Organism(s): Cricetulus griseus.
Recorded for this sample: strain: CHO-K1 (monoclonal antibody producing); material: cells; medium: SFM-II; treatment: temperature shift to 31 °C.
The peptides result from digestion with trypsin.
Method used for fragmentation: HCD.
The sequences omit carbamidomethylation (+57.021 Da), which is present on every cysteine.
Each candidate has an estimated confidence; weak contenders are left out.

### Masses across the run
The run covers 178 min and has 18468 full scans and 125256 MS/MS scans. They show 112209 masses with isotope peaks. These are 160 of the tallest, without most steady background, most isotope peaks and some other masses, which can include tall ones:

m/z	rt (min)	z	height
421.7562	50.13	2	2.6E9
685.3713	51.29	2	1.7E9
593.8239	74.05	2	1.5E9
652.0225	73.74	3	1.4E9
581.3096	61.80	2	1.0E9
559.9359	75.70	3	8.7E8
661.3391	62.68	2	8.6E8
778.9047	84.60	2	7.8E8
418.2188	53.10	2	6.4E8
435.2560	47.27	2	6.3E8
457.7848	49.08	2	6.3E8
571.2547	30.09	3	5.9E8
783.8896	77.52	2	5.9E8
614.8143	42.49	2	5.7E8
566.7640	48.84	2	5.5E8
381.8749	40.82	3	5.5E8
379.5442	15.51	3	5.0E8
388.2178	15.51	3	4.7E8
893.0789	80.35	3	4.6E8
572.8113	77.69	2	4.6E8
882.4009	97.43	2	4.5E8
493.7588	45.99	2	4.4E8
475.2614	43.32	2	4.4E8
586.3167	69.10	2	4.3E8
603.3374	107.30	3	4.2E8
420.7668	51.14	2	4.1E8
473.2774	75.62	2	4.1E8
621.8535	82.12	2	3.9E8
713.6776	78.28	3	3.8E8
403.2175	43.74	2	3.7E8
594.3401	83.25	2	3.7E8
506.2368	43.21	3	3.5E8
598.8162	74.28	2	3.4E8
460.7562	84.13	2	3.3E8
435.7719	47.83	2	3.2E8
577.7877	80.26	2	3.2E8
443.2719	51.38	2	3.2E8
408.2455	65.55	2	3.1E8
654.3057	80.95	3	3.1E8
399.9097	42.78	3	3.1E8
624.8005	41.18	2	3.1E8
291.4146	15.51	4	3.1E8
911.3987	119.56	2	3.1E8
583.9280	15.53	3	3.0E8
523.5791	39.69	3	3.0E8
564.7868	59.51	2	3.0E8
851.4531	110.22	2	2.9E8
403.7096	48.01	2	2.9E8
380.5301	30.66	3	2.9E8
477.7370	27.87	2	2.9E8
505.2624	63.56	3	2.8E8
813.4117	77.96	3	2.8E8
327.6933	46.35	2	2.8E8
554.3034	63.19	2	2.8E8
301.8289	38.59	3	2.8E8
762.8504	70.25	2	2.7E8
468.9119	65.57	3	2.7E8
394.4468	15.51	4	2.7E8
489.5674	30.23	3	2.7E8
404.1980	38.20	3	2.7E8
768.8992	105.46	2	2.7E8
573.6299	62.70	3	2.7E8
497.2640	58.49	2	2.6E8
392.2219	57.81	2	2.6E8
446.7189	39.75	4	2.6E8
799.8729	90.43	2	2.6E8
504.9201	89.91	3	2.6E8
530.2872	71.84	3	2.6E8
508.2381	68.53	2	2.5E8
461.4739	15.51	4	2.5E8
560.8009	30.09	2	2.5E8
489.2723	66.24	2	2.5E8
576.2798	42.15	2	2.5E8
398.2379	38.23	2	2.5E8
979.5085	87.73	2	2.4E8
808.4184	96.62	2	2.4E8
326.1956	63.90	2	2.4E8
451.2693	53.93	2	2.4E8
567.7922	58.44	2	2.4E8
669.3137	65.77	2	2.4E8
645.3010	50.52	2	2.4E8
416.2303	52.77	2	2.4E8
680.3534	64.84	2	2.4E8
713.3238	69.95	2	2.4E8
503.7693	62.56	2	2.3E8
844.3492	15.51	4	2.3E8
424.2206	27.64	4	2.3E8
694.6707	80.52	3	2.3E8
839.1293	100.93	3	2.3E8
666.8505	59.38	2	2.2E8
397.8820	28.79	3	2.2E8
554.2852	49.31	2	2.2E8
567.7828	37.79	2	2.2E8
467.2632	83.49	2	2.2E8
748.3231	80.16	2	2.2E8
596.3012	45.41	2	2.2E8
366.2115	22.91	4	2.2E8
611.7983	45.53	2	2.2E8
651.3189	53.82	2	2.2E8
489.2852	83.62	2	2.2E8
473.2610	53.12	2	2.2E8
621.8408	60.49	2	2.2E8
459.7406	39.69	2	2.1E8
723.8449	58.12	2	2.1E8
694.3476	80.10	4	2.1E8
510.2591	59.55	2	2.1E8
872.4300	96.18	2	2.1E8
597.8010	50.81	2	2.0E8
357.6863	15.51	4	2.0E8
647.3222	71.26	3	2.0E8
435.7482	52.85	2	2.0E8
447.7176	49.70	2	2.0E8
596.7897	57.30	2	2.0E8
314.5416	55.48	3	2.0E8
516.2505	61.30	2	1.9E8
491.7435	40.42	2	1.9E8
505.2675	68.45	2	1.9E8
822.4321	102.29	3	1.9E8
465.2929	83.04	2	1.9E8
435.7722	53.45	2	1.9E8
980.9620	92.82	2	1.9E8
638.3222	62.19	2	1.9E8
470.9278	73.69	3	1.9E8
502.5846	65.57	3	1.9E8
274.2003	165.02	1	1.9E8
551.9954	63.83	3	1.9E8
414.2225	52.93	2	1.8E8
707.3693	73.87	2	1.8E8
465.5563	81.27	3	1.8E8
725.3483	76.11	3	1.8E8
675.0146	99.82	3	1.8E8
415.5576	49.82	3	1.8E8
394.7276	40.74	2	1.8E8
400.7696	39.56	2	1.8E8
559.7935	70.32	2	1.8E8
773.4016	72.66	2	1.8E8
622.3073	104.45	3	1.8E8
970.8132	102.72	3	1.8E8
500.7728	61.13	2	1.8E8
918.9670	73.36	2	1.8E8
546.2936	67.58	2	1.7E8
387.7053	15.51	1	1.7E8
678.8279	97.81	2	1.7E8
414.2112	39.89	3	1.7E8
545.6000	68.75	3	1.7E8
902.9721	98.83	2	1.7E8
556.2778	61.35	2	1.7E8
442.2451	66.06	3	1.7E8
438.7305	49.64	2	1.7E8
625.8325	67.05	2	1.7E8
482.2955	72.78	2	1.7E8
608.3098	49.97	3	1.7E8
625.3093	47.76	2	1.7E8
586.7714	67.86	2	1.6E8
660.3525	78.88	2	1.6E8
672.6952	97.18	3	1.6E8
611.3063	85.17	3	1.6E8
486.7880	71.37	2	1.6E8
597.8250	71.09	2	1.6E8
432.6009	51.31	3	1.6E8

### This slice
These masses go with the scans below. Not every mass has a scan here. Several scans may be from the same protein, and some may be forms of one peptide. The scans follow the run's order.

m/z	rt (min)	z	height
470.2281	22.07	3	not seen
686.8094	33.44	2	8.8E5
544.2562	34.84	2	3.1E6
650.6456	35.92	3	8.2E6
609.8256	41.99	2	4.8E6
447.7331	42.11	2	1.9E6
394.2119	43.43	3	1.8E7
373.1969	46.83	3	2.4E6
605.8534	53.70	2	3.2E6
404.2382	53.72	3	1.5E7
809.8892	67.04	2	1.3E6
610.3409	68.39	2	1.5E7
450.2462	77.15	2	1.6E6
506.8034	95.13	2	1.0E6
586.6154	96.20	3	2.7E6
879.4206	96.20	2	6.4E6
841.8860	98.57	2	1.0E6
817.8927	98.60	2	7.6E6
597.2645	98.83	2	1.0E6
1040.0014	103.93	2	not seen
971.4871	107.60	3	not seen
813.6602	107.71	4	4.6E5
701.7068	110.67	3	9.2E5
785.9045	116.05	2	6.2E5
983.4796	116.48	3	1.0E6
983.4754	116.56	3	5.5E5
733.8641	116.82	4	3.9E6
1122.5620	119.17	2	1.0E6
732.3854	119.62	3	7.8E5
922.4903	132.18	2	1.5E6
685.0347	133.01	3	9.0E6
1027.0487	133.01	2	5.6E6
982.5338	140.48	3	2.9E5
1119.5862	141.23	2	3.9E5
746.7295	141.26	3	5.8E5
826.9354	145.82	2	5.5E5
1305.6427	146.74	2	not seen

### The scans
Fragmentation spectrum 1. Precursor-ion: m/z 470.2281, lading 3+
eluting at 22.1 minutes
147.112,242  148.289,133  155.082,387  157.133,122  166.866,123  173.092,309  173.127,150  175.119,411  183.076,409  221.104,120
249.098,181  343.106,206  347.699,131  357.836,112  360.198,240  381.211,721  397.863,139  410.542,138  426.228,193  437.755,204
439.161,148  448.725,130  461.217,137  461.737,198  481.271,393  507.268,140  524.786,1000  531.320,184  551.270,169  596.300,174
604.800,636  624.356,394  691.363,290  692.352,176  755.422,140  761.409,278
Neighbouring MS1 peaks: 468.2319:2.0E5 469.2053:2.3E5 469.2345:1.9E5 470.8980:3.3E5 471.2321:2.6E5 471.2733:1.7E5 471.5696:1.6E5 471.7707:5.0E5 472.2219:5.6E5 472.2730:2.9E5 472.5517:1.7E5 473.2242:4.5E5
Assigned peaks:
173.092,a(2)
175.119,y(1)
183.076,b(2)-H2O
343.106,b(3)-H2O
381.211,y(6)++
437.755,y(7)++
481.271,y(8)++
524.786,y(9)++
604.800,y(10)++
624.356,y(5)
761.409,y(6)
Peptide candidates:
1. EACSSIHVNHVR (prob. 0.99)

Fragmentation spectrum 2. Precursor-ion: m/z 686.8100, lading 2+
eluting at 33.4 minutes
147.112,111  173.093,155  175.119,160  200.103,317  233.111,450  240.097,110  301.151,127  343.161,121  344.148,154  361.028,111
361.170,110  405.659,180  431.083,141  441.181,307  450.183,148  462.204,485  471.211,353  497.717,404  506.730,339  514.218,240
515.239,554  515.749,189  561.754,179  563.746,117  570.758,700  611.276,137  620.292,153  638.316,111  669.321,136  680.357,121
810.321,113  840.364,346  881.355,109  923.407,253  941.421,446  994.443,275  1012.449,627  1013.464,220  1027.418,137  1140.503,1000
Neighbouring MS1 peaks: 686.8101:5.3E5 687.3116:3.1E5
Assigned peaks:
173.093,int. AT
200.103,int. AQ
233.111,y(2)
301.151,int. TAQ
343.161,y(3)-H2O
344.148,y(3)-NH3
361.170,y(3)
462.204,b(9)-H2O++
471.211,b(9)++
497.717,b(10)-H2O++
506.730,b(10)++
515.239,y(5)-H2O
561.754,b(11)-H2O++
570.758,b(11)++
620.292,b(12)++
840.364,b(8)
923.407,b(9)-H2O
941.421,b(9)
994.443,b(10)-H2O
1012.449,b(10)
1140.503,b(11)
Peptide candidates:
1. LPCHSSSATAQVD (prob. 0.85)
2. other (prob. 0.15)

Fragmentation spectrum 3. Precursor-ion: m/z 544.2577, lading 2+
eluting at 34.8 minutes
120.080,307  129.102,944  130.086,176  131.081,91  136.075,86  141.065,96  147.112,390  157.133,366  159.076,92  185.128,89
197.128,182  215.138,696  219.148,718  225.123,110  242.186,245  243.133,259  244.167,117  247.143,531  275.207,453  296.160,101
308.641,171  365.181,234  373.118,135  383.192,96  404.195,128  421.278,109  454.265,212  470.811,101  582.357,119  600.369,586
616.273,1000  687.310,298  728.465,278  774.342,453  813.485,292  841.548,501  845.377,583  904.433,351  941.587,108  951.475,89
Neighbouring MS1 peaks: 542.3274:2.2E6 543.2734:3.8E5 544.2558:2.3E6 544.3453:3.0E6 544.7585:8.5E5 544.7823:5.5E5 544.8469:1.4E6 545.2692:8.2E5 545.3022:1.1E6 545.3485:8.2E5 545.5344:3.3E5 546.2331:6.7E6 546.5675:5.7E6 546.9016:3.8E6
Assigned peaks:
129.102,y(1)-H2O
130.086,y(1)-NH3
147.112,y(1)
215.138,a(2)
225.123,b(2)-H2O
243.133,b(2)
244.167,y(2)
296.160,b(3)-H2O
308.641,y(5)++
373.118,int. PDC
383.192,b(4)-H2O
404.195,y(3)
616.273,y(5)
687.310,y(6)
774.342,y(7)
845.377,y(8)
Peptide candidates:
1. ELASAPDCPK (prob. 0.99)
Probably mixed in: FVIKPIDKK, 2+, precursor 544.35. Ions: b(2) 247.143, y(2) 275.207, y(5) 600.369, y(6) 728.465, b(7) 813.485, y(7) 841.548

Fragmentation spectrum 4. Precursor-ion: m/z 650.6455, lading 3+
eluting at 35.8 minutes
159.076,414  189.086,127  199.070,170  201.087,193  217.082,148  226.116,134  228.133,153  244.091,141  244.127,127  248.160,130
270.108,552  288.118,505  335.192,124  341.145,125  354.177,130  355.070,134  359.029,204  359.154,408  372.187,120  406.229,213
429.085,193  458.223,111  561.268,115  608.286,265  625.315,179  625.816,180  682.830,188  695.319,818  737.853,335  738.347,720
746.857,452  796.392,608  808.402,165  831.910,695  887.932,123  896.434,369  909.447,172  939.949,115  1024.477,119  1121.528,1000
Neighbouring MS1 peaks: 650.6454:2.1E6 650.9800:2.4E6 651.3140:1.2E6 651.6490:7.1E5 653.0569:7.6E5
Assigned peaks:
159.076,b(2)
189.086,int. ST
199.070,int. SE-H2O
201.087,int. EA
217.082,int. SE
228.133,int. VQ
244.091,int. QD
244.127,int. DK
248.160,y(2)
270.108,b(3)-H2O
288.118,b(3)
335.192,y(3)
341.145,b(4)-H2O
359.154,b(4)
372.187,int. QDK
406.229,y(4)
458.223,b(5)
561.268,y(11)++
608.286,y(6)
625.315,y(12)++
625.816,y(12)++ M+1
682.830,y(13)++
695.319,y(7)
737.853,y(14)-H2O++
738.347,y(14)-NH3++
746.857,y(14)++
796.392,y(15)++
808.402,y(8)
831.910,y(16)++
896.434,y(17)++
909.447,y(9)
939.949,y(18)++
1024.477,y(10)
1121.528,y(11)
Peptide candidates:
1. ASEAVQDKPDTLSSDASTK (prob. 0.99)

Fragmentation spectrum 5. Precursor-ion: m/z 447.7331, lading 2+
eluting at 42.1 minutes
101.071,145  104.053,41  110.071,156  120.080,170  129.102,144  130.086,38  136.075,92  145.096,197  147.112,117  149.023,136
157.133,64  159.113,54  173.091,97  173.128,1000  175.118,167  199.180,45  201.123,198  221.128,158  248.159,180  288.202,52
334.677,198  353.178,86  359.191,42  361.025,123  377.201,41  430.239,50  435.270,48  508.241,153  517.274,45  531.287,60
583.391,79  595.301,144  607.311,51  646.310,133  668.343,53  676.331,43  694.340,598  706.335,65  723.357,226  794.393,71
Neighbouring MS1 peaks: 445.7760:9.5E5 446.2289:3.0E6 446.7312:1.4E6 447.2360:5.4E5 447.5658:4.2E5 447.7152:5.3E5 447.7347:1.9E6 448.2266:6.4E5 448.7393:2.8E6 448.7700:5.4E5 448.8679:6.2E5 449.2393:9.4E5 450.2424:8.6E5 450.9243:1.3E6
Assigned peaks:
104.053,M immonium
129.102,y(1)-H2O
130.086,y(1)-NH3
147.112,y(1)
173.128,a(2)
201.123,b(2)
248.159,y(2)
359.191,y(3)-H2O
377.201,y(3)
508.241,y(4)
607.311,y(5)
676.331,y(6)-H2O
694.340,y(6)
Peptide candidates:
1. SLSVMETK (prob. 0.99)

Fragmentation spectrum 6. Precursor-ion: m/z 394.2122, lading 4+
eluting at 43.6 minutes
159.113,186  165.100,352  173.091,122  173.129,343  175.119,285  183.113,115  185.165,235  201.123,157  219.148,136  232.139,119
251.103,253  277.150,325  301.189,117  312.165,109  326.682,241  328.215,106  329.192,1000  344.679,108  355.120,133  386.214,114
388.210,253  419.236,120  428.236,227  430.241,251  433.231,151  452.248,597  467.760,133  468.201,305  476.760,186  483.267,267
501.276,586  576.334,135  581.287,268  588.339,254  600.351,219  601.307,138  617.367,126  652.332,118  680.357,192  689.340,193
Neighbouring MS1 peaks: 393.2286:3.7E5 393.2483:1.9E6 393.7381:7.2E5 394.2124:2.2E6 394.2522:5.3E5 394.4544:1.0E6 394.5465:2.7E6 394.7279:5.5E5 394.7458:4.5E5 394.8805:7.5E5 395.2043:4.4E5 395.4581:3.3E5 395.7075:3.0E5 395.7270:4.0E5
Assigned peaks:
165.100,y(3)++
175.119,y(1)
201.123,b(3)++
232.139,y(2)
312.165,y(3)-NH3
329.192,y(3)
430.241,y(4)
483.267,y(5)-H2O
501.276,y(5)
652.332,y(12)++
Peptide candidates:
1. LRMGCEIVIATPGR picked at isotope +1 (prob. 0.99)

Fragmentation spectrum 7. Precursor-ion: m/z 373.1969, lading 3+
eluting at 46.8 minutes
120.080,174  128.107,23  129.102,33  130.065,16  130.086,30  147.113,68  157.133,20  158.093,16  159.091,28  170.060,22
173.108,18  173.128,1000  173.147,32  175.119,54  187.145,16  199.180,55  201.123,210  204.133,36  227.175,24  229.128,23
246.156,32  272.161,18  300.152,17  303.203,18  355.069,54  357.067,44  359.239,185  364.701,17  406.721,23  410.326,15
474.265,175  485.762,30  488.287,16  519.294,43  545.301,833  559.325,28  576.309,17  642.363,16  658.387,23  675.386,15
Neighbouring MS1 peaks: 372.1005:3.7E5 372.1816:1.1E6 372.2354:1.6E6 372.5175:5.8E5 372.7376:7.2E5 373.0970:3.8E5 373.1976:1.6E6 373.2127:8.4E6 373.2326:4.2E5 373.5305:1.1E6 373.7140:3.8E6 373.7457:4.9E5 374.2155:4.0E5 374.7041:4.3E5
Assigned peaks:
120.080,F immonium
129.102,y(1)-H2O
130.086,y(1)-NH3
147.113,y(1)
159.091,W immonium
204.133,y(2)
303.203,y(3)
406.721,y(7)++
485.762,y(9)++
576.309,y(5)
675.386,y(6)
Peptide candidates:
1. FTGHVSWVGK (prob. 0.90)

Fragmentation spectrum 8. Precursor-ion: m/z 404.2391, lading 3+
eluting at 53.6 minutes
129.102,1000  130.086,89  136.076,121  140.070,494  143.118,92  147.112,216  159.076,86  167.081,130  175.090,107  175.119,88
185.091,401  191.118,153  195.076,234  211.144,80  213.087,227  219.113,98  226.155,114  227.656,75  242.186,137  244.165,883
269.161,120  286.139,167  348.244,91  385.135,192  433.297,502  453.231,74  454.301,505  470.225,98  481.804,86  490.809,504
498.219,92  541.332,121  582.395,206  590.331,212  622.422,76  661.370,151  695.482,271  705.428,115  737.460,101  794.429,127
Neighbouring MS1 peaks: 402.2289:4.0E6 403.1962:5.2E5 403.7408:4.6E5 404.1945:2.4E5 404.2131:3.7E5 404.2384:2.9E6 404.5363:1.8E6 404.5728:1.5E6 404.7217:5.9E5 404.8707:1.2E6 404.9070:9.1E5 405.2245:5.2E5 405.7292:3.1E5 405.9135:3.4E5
Assigned peaks:
129.102,y(1)-H2O
130.086,y(1)-NH3
147.112,y(1)
211.144,int. PL
213.087,b(2)-H2O
226.155,y(2)-H2O
227.656,y(4)++
242.186,int. LK
244.165,y(2)
286.139,int. DGL
348.244,y(6)++
385.135,b(4)-H2O
433.297,y(8)++
454.301,y(4)
481.804,y(9)-H2O++
490.809,y(9)++
498.219,b(5)-H2O
541.332,y(10)++
582.395,y(5)
695.482,y(6)
Peptide candidates:
1. ETDGLLKPLPK (prob. 0.99)

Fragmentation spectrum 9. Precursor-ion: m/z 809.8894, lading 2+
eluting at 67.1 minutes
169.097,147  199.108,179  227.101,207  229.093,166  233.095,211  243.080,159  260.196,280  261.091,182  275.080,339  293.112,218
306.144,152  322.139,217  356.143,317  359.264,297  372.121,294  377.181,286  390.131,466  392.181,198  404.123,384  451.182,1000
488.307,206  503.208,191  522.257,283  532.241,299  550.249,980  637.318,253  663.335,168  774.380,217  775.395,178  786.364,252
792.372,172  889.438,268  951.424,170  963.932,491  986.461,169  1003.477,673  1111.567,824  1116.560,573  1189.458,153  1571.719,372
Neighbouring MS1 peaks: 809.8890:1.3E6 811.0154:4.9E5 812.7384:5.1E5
Assigned peaks:
233.095,a(2)
243.080,b(2)-H2O
260.196,y(2)
261.091,b(2)
372.121,b(3)-H2O
390.131,b(3)
503.208,b(4)
775.395,y(7)
889.438,y(8)
986.461,y(9)-NH3
1003.477,y(9)
1116.560,y(10)
Peptide candidates:
1. EMEILNNTDNQGIK (prob. 0.99)
Probably mixed in: NCEVPEEPEDEDLVHPTYEK, 3+, precursor 810.35. Ions: b(2) 275.080, b(3) 404.123, y(5) 637.318, y(6) 774.380, y(13) 1571.719

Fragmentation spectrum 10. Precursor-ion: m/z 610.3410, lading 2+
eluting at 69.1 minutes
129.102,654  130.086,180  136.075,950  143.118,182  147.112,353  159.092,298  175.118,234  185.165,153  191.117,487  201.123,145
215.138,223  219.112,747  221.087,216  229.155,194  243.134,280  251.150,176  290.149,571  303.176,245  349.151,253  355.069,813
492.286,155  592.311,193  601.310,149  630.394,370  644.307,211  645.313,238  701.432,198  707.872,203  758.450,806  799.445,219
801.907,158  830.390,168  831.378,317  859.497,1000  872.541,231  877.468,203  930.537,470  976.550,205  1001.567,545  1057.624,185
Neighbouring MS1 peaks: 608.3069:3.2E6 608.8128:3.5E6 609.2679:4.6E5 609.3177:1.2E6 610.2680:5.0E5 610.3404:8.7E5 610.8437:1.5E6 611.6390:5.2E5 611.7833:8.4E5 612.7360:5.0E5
Assigned peaks:
175.118,y(1)
191.117,a(2)
215.138,int. TL
219.112,b(2)
290.149,b(3)
303.176,y(3)
492.286,y(11)-H2O++
630.394,y(6)
701.432,y(7)
758.450,y(8)
859.497,y(9)
930.537,y(10)
1001.567,y(11)
Peptide candidates:
1. FAAATGATLIAGR (prob. 0.75)
2. other (prob. 0.25)

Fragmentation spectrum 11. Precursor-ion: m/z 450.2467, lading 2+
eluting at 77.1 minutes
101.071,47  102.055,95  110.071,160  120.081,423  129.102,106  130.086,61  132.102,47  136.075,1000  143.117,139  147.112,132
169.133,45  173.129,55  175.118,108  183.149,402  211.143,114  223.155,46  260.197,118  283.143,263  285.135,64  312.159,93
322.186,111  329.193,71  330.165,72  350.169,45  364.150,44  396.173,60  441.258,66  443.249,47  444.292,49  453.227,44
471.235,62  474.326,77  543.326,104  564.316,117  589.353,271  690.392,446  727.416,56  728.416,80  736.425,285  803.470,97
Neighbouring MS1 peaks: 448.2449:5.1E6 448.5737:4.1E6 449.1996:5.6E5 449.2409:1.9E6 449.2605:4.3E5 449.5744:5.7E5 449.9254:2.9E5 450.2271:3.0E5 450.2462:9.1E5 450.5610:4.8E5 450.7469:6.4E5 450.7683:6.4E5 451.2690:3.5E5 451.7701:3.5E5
Assigned peaks:
120.081,F immonium
129.102,y(1)-H2O
130.086,y(1)-NH3
136.075,Y immonium
147.112,y(1)
260.197,y(2)
283.143,a(2)
330.165,int. DTL
364.150,int. FDT
443.249,int. DTLL
474.326,y(4)
589.353,y(5)
736.425,y(6)
Peptide candidates:
1. YFDTLLK (prob. 0.95)

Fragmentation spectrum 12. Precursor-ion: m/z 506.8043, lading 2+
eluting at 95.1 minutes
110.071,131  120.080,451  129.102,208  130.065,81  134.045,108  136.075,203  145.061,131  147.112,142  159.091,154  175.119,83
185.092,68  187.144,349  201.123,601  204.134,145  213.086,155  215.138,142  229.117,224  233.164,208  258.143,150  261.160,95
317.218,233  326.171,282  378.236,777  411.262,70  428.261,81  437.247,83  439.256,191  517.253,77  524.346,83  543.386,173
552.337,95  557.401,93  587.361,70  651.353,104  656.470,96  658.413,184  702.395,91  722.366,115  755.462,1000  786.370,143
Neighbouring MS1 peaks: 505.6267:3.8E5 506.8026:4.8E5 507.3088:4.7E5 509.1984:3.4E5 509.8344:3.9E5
Assigned peaks:
129.102,y(1)-H2O
145.061,b(2)
147.112,y(1)
204.134,y(2)
258.143,b(3)
317.218,y(3)
326.171,int. LPD
378.236,y(7)++
439.256,int. LPDL
543.386,y(5)
552.337,int. PDLIL
658.413,y(6)
755.462,y(7)
Peptide candidates:
1. SGLPDLILGK (prob. 0.99)

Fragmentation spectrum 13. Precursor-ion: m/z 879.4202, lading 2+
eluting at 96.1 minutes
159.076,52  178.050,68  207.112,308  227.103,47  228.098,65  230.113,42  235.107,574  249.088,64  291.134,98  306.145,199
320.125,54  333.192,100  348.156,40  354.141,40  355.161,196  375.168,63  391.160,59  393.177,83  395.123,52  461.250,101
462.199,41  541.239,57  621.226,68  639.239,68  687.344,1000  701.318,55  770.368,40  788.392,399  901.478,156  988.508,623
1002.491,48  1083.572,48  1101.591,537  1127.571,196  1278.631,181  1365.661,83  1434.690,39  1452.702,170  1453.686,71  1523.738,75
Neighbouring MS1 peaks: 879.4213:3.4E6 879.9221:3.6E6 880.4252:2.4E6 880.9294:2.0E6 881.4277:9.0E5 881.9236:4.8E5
Assigned peaks:
207.112,a(2)
235.107,b(2)
306.145,b(3)
333.192,y(2)
375.168,b(4)-H2O
393.177,b(4)
462.199,b(5)-H2O
1278.631,y(11)
1365.661,y(12)
1434.690,y(13)-H2O
1452.702,y(13)
1523.738,y(14)
Peptide candidates:
1. FSASSNSSNTSIEIWK (prob. 0.90)

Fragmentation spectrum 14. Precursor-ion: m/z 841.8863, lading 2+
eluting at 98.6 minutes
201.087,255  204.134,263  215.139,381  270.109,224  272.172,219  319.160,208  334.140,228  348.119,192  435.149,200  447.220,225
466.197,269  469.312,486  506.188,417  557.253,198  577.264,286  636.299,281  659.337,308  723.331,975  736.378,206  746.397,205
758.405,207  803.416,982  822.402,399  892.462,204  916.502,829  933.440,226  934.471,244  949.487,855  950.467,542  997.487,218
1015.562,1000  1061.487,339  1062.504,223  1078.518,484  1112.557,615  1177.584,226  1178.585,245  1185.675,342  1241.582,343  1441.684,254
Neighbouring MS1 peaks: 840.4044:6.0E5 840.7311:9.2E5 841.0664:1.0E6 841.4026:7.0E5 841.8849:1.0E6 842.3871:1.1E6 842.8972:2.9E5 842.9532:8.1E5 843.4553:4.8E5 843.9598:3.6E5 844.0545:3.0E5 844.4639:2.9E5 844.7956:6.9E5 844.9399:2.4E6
Assigned peaks:
204.134,y(2)
270.109,b(3)-H2O
319.160,y(3)
435.149,int. SEW(+31.99)
466.197,y(4)
506.188,b(4)
636.299,y(6)
659.337,y(7)-CH4SO
723.331,y(7)
758.405,y(8)-CH4SO
822.402,y(8)
933.440,y(9)-NH3
950.467,y(9)
1061.487,y(10)-NH3
1078.518,y(10)
1177.584,y(11)
1178.585,y(11) M+1
Peptide candidates:
1. ASEW(+31.99)VQQVSGLM(+15.99)DGK (prob. 0.90)

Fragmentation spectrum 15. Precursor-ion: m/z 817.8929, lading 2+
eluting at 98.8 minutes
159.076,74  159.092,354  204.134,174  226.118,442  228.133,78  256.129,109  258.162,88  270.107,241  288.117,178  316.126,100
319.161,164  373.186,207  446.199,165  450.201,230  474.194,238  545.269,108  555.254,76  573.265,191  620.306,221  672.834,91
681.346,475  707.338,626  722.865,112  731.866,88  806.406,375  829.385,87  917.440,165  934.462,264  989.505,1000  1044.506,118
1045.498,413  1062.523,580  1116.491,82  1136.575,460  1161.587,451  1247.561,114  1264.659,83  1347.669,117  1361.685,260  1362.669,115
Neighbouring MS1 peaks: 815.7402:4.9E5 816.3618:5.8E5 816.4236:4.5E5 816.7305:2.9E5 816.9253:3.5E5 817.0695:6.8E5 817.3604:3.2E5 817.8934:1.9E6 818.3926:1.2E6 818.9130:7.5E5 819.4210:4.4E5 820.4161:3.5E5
Assigned peaks:
159.076,b(2)
159.092,W immonium
204.134,y(2)
228.133,int. VQ
270.107,b(3)-H2O
288.117,b(3)
316.126,int. EW
319.161,y(3)
446.199,a(4)
450.201,y(4)
474.194,b(4)
545.269,y(5)-H2O
555.254,b(5)-H2O
573.265,b(5)
620.306,y(6)
707.338,y(7)
806.406,y(8)
829.385,b(7)
917.440,y(9)-NH3
934.462,y(9)
1044.506,y(10)-H2O
1045.498,y(10)-NH3
1062.523,y(10)
1161.587,y(11)
1347.669,y(12)
Peptide candidates:
1. ASEWVQQVSGLMDGK (prob. 0.99)

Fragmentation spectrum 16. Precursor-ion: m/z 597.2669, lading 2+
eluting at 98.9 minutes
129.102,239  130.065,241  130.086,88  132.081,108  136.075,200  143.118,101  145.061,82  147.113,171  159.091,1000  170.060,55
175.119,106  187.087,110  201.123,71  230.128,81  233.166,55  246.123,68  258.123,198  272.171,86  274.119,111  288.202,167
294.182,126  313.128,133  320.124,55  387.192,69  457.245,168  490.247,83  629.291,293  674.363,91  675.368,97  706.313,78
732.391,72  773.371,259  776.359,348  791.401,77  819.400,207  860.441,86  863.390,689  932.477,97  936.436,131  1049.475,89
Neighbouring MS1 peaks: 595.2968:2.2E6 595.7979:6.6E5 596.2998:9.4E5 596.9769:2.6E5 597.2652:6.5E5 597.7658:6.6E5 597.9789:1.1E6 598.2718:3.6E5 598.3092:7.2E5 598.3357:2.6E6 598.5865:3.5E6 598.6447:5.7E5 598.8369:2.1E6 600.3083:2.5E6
Assigned peaks:
129.102,y(1)-H2O
130.086,y(1)-NH3
136.075,Y immonium
145.061,b(2)
147.113,y(1)
159.091,W immonium
246.123,int. SW-CO
274.119,int. SW
294.182,y(2)
313.128,b(3)-H2O
320.124,int. FGD
457.245,y(3)
629.291,y(5)
776.359,y(6)
863.390,y(7)
1049.475,y(8)
Peptide candidates:
1. GSWSFGDYFK (prob. 0.99)

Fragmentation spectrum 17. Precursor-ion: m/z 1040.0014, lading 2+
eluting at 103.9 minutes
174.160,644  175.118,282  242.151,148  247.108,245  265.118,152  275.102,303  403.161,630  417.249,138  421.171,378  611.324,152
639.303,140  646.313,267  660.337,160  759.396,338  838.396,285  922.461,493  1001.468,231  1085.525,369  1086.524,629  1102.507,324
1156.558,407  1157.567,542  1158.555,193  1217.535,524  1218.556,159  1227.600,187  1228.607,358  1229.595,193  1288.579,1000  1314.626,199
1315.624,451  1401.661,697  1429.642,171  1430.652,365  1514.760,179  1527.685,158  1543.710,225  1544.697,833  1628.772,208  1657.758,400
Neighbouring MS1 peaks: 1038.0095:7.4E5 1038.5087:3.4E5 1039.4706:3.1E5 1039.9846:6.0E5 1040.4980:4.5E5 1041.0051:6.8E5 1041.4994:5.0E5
Assigned peaks:
175.118,y(1)
639.303,y(5)
660.337,b(6)-H2O
838.396,y(7)
1001.468,y(8)
1102.507,y(9)
1217.535,y(10)
1288.579,y(11)
1401.661,y(12)
1514.760,y(13)
1628.772,y(14)
Peptide candidates:
1. TVSYNLLADTYAQTEFSR (prob. 0.99)

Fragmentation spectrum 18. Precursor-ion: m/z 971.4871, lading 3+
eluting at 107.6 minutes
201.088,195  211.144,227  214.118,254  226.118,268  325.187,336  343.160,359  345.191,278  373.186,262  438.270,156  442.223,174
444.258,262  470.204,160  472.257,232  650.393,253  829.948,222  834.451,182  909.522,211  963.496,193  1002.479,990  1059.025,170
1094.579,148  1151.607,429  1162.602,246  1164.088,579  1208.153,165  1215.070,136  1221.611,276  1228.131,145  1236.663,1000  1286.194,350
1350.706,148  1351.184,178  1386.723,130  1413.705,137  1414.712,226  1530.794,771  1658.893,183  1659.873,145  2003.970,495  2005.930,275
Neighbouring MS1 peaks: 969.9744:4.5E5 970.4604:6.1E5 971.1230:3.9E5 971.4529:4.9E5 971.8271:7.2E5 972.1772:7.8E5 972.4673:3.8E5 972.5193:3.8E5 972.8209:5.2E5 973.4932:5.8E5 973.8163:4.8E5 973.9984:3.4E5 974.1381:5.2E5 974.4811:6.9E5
Assigned peaks:
226.118,b(3)
325.187,int. NPL
345.191,a(4)
373.186,b(4)
438.270,int. NPLI
444.258,a(5)
472.257,b(5)
909.522,b(9)
1002.479,y(17)++
1059.025,y(18)++
1164.088,y(20)++
2003.970,y(17)
Peptide candidates:
1. GPAFVNPLIPENAEEEELFKQGELNK (prob. 0.60)
2. other (prob. 0.40)

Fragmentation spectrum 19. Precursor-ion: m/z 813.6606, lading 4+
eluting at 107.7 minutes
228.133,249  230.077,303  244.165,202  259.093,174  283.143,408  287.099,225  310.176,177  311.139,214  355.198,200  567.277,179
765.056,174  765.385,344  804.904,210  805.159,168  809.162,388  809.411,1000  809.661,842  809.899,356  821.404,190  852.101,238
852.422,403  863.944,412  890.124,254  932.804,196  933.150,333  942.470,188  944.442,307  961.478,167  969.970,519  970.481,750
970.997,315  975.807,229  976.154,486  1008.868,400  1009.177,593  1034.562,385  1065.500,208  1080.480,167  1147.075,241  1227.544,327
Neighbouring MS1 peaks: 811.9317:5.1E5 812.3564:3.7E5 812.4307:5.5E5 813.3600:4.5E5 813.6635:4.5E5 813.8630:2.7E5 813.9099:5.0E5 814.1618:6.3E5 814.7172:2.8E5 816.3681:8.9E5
Assigned peaks:
228.133,b(2)
310.176,b(3)-NH3
355.198,int. PEK
567.277,b(5)-H2O
765.056,y(21)+++
765.385,y(21)+++ M+1
809.162,parent-H2O++++
809.411,parent-NH3++++
809.661,parent-NH3++++ M+1
852.101,y(23)+++
863.944,y(16)++
932.804,y(25)+++
942.470,b(8)-NH3
961.478,y(18)-NH3++
969.970,y(18)++
975.807,y(26)+++
1034.562,y(10)
1147.075,y(21)++
Peptide candidates:
1. QVVEEIFNPEKPDPTDIEHTSSGLTDLLK (prob. 0.90)

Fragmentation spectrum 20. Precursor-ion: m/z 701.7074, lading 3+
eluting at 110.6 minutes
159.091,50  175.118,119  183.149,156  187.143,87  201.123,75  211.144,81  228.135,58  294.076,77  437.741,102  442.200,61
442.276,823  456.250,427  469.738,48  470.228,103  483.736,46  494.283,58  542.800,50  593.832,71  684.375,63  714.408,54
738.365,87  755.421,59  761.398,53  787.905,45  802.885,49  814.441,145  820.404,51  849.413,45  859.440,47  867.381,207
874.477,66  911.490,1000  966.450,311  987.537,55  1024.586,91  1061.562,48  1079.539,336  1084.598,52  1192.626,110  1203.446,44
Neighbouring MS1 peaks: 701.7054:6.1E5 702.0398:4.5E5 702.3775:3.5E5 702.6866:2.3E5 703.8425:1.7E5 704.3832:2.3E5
Assigned peaks:
175.118,y(1)
183.149,int. LP-CO
211.144,int. LP
442.276,y(4)
456.250,y(9)++
483.736,b(8)++
814.441,y(8)
867.381,b(7)
911.490,y(9)
966.450,b(8)
1024.586,y(10)
1079.539,b(9)
1192.626,b(10)
Peptide candidates:
1. MKDSYIEVLLPLGSDPGLR (prob. 0.90)

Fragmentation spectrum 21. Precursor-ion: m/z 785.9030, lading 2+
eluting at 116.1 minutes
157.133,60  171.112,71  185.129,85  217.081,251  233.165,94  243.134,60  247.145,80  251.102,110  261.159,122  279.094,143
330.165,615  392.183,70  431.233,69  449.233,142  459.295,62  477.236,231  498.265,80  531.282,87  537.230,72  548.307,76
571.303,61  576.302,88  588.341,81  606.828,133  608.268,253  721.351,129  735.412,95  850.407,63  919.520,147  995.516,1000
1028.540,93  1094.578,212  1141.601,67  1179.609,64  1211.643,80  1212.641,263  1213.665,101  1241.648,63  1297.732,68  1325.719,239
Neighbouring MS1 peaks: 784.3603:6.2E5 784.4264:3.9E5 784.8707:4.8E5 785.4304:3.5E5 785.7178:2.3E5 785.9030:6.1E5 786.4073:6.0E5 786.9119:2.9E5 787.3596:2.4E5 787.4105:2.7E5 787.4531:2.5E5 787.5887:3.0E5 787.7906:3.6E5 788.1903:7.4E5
Assigned peaks:
157.133,int. AI-CO
185.129,int. AI
217.081,b(2)
233.165,int. LF-CO
247.145,int. FV
261.159,int. LF
330.165,b(3)
459.295,y(4)
477.236,b(4)
498.265,y(8)++
537.230,int. PYFE
548.307,a(5)
571.303,y(5)-NH3
576.302,b(5)
588.341,y(5)
608.268,int. PYFEA
721.351,int. PYFEAI
735.412,y(6)
995.516,y(8)
1094.578,y(9)
1241.648,y(10)
Peptide candidates:
1. TDLFVPYFEAIQK (prob. 0.99)

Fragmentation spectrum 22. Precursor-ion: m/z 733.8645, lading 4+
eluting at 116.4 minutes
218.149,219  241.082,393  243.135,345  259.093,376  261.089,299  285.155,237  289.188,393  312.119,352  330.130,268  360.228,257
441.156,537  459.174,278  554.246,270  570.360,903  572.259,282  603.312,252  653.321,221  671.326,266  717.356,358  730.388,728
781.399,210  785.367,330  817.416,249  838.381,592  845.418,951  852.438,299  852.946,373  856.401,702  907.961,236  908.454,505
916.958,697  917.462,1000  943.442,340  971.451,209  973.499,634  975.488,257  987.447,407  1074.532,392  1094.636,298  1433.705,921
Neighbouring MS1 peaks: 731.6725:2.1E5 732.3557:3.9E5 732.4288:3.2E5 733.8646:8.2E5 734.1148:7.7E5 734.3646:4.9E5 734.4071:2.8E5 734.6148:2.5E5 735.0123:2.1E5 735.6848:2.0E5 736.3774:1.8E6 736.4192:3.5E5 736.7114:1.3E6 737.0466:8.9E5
Assigned peaks:
218.149,y(2)
241.082,int. EE-H2O
243.135,int. EI
259.093,int. EE
285.155,int. VNA
289.188,y(3)
312.119,b(3)-H2O
330.130,b(3)
360.228,y(4)
441.156,b(4)-H2O
459.174,b(4)
554.246,b(5)-H2O
570.360,y(6)
572.259,b(5)
653.321,b(6)-H2O
671.326,b(6)
717.356,y(13)++
730.388,y(7)
781.399,y(14)++
785.367,b(7)
838.381,b(8)-H2O
845.418,y(8)
852.438,y(16)++
852.946,y(16)++ M+1
856.401,b(8)
907.961,y(17)-H2O++
908.454,y(17)-NH3++
916.958,y(17)++
917.462,y(17)++ M+1
973.499,y(18)++
987.447,b(9)
1074.532,y(10)
1433.705,y(13)
Peptide candidates:
1. EAEEIVNAMIEAAKPVYTQDCPLAAAK (prob. 0.98)

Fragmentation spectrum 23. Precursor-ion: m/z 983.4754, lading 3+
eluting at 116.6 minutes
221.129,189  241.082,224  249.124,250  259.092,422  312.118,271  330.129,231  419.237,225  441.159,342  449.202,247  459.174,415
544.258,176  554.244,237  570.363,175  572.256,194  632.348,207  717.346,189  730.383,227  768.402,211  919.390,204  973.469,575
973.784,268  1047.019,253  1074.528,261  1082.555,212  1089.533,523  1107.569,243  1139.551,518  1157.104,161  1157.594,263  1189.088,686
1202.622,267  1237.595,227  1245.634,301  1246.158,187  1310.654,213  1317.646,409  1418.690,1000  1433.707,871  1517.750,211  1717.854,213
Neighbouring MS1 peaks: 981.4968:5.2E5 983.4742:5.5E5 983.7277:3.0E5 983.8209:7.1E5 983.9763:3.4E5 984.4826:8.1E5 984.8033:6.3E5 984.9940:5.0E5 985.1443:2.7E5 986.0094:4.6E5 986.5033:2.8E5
Against scan 22, the neutral mass is about 15.98 Da heavier. Recurring here: scan 22's b(3), b(4), b(5), y(6), y(7), y(10), y(13) and y(13)++.
Assigned peaks:
241.082,int. EE-H2O
259.092,int. EE
312.118,b(3)-H2O
330.129,b(3)
441.159,b(4)-H2O
459.174,b(4)
544.258,a(5)
554.244,b(5)-H2O
570.363,y(6)
572.256,b(5)
717.346,y(13)++
730.383,y(7)
973.469,y(9)
1047.019,y(19)++
1074.528,y(10)
1082.555,y(20)++
1107.569,y(21)-CH4SO++
1139.551,y(21)++
1157.104,y(22)-CH4SO++
1189.088,y(22)++
1237.595,y(11)
1245.634,y(23)++
1433.707,y(13)
Peptide candidates:
1. EAEEIVNAM(+15.99)IEAAKPVYTQDCPLAAAK (prob. 0.85)
2. other (prob. 0.15)
Probably mixed in: TFAEVTDLDNEVNVMLR, 2+, precursor 983.48. Ions: b(2) 249.124, b(4) 449.202, y(9) 1089.533, y(10) 1202.622, y(11) 1317.646, y(12) 1418.690

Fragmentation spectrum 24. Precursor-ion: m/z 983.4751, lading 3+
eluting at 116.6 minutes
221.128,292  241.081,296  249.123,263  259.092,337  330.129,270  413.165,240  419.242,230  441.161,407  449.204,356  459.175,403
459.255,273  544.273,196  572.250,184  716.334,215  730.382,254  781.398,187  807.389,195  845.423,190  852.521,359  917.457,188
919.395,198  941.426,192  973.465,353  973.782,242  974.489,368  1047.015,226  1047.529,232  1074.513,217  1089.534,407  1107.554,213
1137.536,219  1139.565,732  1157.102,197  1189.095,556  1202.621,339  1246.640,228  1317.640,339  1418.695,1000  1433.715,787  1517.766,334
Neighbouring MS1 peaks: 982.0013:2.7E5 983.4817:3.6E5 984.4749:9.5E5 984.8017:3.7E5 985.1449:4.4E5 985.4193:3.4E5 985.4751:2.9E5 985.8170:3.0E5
Same precursor as scan 23 and at about the same time. Shared peaks include that scan's b(5), y(7), y(9), y(10), y(13), y(19)++, y(21)++ and y(22)++.
Assigned peaks:
330.129,b(3)
441.161,b(4)-H2O
459.175,b(4)
572.250,b(5)
730.382,y(7)
781.398,y(14)++
845.423,y(8)
973.465,y(9)
1047.015,y(19)++
1074.513,y(10)
1107.554,y(21)-CH4SO++
1139.565,y(21)++
1189.095,y(22)++
1433.715,y(13)
Peptide candidates:
1. EAEEIVNAM(+15.99)IEAAKPVYTQDCPLAAAK (prob. 0.90)
Probably mixed in: TFAEVTDLDNEVNVMLR, 2+, precursor 983.48. Ions: b(2) 249.123, y(3) 419.242, b(4) 449.204, y(9) 1089.534, y(10) 1202.621, y(11) 1317.640, y(12) 1418.695

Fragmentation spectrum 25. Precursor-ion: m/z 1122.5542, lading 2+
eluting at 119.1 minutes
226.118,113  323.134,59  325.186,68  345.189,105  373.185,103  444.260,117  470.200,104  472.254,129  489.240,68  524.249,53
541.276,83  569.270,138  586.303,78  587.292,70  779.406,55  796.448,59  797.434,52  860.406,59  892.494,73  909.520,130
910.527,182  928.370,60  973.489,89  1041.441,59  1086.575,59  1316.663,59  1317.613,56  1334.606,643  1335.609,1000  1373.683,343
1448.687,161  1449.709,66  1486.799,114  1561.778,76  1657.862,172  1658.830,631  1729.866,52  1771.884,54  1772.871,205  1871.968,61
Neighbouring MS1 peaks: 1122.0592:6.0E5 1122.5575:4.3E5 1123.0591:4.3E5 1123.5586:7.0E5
Assigned peaks:
226.118,b(3)
373.185,b(4)
472.254,b(5)
569.270,b(6)-NH3
586.303,b(6)
779.406,b(8)-NH3
796.448,b(8)
892.494,b(9)-NH3
909.520,b(9)
1317.613,y(11)-H2O
1335.609,y(11)
1448.687,y(12)
1561.778,y(13)
1658.830,y(14)
1772.871,y(15)
1871.968,y(16)
Peptide candidates:
1. GPAFVNPLIPEN(+0.98)AEEEELFK (prob. 0.70)
2. other (prob. 0.30)

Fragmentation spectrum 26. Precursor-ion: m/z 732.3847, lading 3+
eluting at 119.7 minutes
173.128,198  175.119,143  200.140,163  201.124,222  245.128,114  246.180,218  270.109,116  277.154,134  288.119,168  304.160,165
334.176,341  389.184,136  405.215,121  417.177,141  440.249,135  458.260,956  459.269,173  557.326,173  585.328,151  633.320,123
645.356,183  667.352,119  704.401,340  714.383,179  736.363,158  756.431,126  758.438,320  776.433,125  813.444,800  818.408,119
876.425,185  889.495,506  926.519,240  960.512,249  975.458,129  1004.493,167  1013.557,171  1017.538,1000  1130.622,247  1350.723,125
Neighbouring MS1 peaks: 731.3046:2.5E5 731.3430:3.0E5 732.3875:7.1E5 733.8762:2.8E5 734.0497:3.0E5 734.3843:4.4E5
Assigned peaks: none
Peptide candidates: no reliable match

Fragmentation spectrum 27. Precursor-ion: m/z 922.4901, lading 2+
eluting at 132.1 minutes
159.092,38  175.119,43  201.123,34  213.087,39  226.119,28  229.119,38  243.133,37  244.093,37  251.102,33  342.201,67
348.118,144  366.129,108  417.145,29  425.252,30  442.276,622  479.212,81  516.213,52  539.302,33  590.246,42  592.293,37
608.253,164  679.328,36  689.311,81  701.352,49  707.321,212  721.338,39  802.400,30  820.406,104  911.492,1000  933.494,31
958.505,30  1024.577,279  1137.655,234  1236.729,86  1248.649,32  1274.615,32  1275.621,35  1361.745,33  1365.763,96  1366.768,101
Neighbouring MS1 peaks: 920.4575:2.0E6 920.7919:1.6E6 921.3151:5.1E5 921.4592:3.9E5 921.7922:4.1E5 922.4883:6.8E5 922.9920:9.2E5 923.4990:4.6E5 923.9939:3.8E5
Relative to scan 20, this peptide measures about 259.13 Da lighter. The peaks in common include that scan's y(1), y(4), y(9) and y(10). Moved by the same mass: that scan's b(7) to 608.253 (b(5) here), b(8) to 707.321 (b(6) here), b(9) to 820.406 (b(7) here), b(10) to 933.494 (b(8) here).
Assigned peaks:
175.119,y(1)
201.123,int. EV-CO
213.087,int. DP
229.119,int. EV
243.133,int. IE
251.102,int. SY
342.201,int. IEV
348.118,b(3)-H2O
366.129,b(3)
425.252,y(4)-NH3
442.276,y(4)
479.212,b(4)
590.246,b(5)-H2O
608.253,b(5)
679.328,a(6)
689.311,b(6)-H2O
701.352,y(7)
707.321,b(6)
802.400,b(7)-H2O
820.406,b(7)
911.492,y(9)
933.494,b(8)
1024.577,y(10)
1137.655,y(11)
1236.729,y(12)
1365.763,y(13)
1366.768,y(13) M+1
Peptide candidates:
1. DSYIEVLLPLGSDPGLR (prob. 0.99)

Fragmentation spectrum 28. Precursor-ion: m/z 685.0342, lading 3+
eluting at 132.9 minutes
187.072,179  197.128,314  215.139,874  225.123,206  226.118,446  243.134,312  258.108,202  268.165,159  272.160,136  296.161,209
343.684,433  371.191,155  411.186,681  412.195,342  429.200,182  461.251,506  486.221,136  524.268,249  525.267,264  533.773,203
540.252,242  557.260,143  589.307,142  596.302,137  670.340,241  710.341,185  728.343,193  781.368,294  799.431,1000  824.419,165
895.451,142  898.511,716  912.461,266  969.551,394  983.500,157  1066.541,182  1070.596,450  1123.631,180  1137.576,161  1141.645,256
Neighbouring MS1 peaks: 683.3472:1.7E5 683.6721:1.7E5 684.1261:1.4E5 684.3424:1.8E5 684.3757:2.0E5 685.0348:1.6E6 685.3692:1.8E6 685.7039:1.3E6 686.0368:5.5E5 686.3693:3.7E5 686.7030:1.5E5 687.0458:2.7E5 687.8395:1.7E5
Assigned peaks:
187.072,int. AD
215.139,a(2)
225.123,b(2)-H2O
226.118,int. PQ
243.134,b(2)
258.108,int. GEA
272.160,int. TAV
296.161,b(3)-H2O
343.684,y(5)++
371.191,int. LGEA
411.186,b(4)-H2O
412.195,int. PQW
429.200,b(4)
461.251,y(3)
524.268,b(5)-H2O
540.252,int. PQWQ
589.307,y(4)
710.341,b(7)-H2O
728.343,b(7)
781.368,b(8)-H2O
898.511,y(7)
912.461,b(9)
969.551,y(8)
983.500,b(10)
1066.541,b(11)-H2O
1070.596,y(9)
1123.631,y(10)-H2O
1137.576,b(12)-H2O
1141.645,y(10)
Peptide candidates:
1. EIADLGEALATAVIPQWQK (prob. 0.99)

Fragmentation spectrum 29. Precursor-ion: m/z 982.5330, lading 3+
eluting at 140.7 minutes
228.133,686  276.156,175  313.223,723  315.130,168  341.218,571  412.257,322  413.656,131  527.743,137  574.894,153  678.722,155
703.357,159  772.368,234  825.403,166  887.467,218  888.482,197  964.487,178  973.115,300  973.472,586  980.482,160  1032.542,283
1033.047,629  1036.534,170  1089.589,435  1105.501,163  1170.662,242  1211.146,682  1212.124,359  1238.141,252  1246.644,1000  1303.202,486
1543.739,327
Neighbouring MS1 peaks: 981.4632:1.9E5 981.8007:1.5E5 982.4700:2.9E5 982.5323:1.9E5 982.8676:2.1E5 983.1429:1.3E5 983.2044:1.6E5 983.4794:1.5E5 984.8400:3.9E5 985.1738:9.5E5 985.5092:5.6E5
Assigned peaks:
228.133,b(3)
276.156,y(2)
313.223,a(4)
315.130,int. NEA
341.218,b(4)
412.257,int. IAIN
703.357,y(6)
887.467,y(8)
1032.542,y(20)++
1033.047,y(20)++ M+1
1170.662,y(11)
1211.146,y(23)++
1238.141,y(24)-NH3++
1246.644,y(24)++
1303.202,y(25)++
Peptide candidates:
1. IGGILAN(+0.98)ELSVDEAALHAAVIAINEAIEK (prob. 0.35)
2. other (prob. 0.65)

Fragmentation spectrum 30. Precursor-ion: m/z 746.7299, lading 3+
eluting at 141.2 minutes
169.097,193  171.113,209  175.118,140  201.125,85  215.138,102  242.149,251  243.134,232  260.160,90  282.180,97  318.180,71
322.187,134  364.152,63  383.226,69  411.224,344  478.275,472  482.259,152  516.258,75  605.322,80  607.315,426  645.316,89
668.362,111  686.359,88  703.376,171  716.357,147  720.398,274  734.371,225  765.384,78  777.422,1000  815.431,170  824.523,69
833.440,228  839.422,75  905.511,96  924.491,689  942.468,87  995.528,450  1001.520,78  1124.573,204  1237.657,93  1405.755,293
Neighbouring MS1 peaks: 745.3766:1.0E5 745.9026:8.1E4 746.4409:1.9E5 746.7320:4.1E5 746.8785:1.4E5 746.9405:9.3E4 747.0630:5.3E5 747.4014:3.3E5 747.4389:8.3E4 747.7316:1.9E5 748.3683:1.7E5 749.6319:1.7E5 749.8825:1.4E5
Assigned peaks:
169.097,int. PA
171.113,b(2)
175.118,y(1)
215.138,int. LE-CO
243.134,int. LE
282.180,int. PAL
318.180,b(3)
322.187,y(2)
411.224,int. PALE
478.275,y(4)
482.259,int. PALEA
607.315,y(5)
703.376,y(13)++
716.357,b(7)-H2O
720.398,y(6)
734.371,b(7)
777.422,y(7)
815.431,b(8)-H2O
833.440,b(8)
924.491,y(8)
995.528,y(9)
1001.520,b(10)
1124.573,y(10)
1237.657,y(11)
1405.755,y(13)
Peptide candidates:
1. AVFTDSLVPALEAFGLEGVFR (prob. 0.99)

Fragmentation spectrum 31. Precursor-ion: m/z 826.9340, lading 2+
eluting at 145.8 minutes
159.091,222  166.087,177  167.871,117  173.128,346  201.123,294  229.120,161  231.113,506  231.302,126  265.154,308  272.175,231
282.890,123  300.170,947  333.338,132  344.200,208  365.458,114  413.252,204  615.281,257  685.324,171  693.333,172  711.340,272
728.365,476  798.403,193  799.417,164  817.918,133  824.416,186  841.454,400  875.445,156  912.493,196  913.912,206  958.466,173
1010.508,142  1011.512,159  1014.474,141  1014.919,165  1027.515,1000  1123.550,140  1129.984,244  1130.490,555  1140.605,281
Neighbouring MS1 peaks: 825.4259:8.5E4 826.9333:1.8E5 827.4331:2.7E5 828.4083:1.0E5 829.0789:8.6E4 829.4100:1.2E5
Assigned peaks:
159.091,W immonium
166.087,y(1)
173.128,int. IS-CO
201.123,int. IS
265.154,y(2)
272.175,a(2)
300.170,b(2)
413.252,b(3)
711.340,b(7)-NH3
728.365,b(7)
817.918,parent-H2O++
824.416,b(8)-NH3
841.454,b(8)
912.493,b(9)
1027.515,b(10)
1140.605,b(11)
Peptide candidates:
1. IWISNGGIADIFTVF (prob. 0.99)

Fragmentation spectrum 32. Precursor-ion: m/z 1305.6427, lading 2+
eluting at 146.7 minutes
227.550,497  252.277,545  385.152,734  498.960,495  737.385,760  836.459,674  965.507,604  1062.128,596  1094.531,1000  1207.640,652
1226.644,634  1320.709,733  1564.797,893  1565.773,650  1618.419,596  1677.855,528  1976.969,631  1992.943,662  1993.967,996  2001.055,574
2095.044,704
Assigned peaks:
385.152,b(3)-H2O
737.385,y(6)
836.459,y(7)
965.507,y(8)
1094.531,y(9)
1207.640,y(10)
1320.709,y(11)
1564.797,y(13)
1677.855,y(14)
1992.943,y(17)
Peptide candidates:
1. ESWLTGEEIEDIIEEVTANYIR picked at isotope +1 (prob. 0.90)

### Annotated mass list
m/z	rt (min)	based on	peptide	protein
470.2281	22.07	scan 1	EACSSIHVNHVR	Acot9
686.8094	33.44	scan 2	LPCHSSSATAQVD	PDZ and LIM domain protein 2 (G3GUY3)
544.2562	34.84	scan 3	ELASAPDCPK	Pitpnb
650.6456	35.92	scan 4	ASEAVQDKPDTLSSDASTK	Acadvl
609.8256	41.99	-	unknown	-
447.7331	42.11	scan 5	SLSVMETK	Aars1
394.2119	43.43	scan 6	LRMGCEIVIATPGR picked at isotope +1	Ddx23
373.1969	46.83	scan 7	FTGHVSWVGK	Acot9
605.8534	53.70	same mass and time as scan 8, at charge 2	ETDGLLKPLPK	Aars1
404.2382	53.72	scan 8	ETDGLLKPLPK	Aars1
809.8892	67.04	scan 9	EMEILNNTDNQGIK	Iqgap2
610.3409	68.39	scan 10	FAAATGATLIAGR (uncertain)	-
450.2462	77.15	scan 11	YFDTLLK	Iqgap2
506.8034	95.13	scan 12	SGLPDLILGK	Eps15
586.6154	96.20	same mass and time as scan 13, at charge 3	FSASSNSSNTSIEIWK	Eps15
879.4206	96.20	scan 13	FSASSNSSNTSIEIWK	Eps15
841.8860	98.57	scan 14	ASEW(+31.99)VQQVSGLM(+15.99)DGK	Aars1
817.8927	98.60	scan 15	ASEWVQQVSGLMDGK	Aars1
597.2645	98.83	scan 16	GSWSFGDYFK	Aars1
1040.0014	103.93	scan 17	TVSYNLLADTYAQTEFSR	Pde12
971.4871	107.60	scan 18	GPAFVNPLIPENAEEEELFKQGELNK (uncertain)	Acot9, if the peptide is right
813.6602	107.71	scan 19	QVVEEIFNPEKPDPTDIEHTSSGLTDLLK	Scfd2
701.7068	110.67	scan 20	MKDSYIEVLLPLGSDPGLR	Acot9
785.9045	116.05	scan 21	TDLFVPYFEAIQK	Aars1
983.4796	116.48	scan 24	EAEEIVNAM(+15.99)IEAAKPVYTQDCPLAAAK	Aars1
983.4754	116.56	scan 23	EAEEIVNAM(+15.99)IEAAKPVYTQDCPLAAAK	Aars1
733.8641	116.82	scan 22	EAEEIVNAMIEAAKPVYTQDCPLAAAK	Aars1
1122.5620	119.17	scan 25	GPAFVNPLIPEN(+0.98)AEEEELFK (uncertain)	Acot9, if the peptide is right
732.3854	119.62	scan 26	unknown	-
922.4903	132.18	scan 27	DSYIEVLLPLGSDPGLR	Acot9
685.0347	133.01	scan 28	EIADLGEALATAVIPQWQK	Aars1
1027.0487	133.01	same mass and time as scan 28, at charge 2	EIADLGEALATAVIPQWQK	Aars1
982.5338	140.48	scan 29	IGGILAN(+0.98)ELSVDEAALHAAVIAINEAIEK (only a guess)	Iqgap2, if the peptide is right
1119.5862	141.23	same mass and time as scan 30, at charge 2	AVFTDSLVPALEAFGLEGVFR	Pde12
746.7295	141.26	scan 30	AVFTDSLVPALEAFGLEGVFR	Pde12
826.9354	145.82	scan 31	IWISNGGIADIFTVF	Acadvl
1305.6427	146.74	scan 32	ESWLTGEEIEDIIEEVTANYIR picked at isotope +1	Iqgap2

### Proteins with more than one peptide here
- Scans 1, 7, 20 and 27: 4 peptides of Acyl-coenzyme A thioesterase 9, mitochondrial (Acot9, G3I903). These scans cover residues 39-50, 92-110 and 176-185 of its 449 residues. Scans 18 and 25 may belong here too.
- Scans 4 and 31: 2 peptides of Very long-chain specific acyl-CoA dehydrogenase, mitochondrial (Acadvl, G3GYA2). These scans cover residues 41-59 and 245-259 of its 652 residues.
- Scans 5, 8, 14, 15, 16, 21, 22, 23, 24 and 28: 7 peptides of Alanine--tRNA ligase (Aars1, G3IG23). These scans cover residues 102-111, 225-235, 260-272, 651-677, 773-780, 794-812 and 916-930 of its 968 residues.
- Scans 9, 11 and 32: 3 peptides of IQ motif containing GTPase activating protein 2 (Iqgap2, A0A8C2MQW5). These scans cover residues 579-585, 632-653 and 859-872 of its 1575 residues. Scan 29 may belong here too.
- Scans 12 and 13: 2 peptides of Epidermal growth factor receptor substrate 15 (Eps15, A0A9J7FEH4). These scans cover residues 46-55 and 712-727 of its 934 residues.
- Scans 17 and 30: 2 peptides of 2',5'-phosphodiesterase 12 (Pde12, A0A8C2MTM5). These scans cover residues 296-313 and 354-374 of its 608 residues.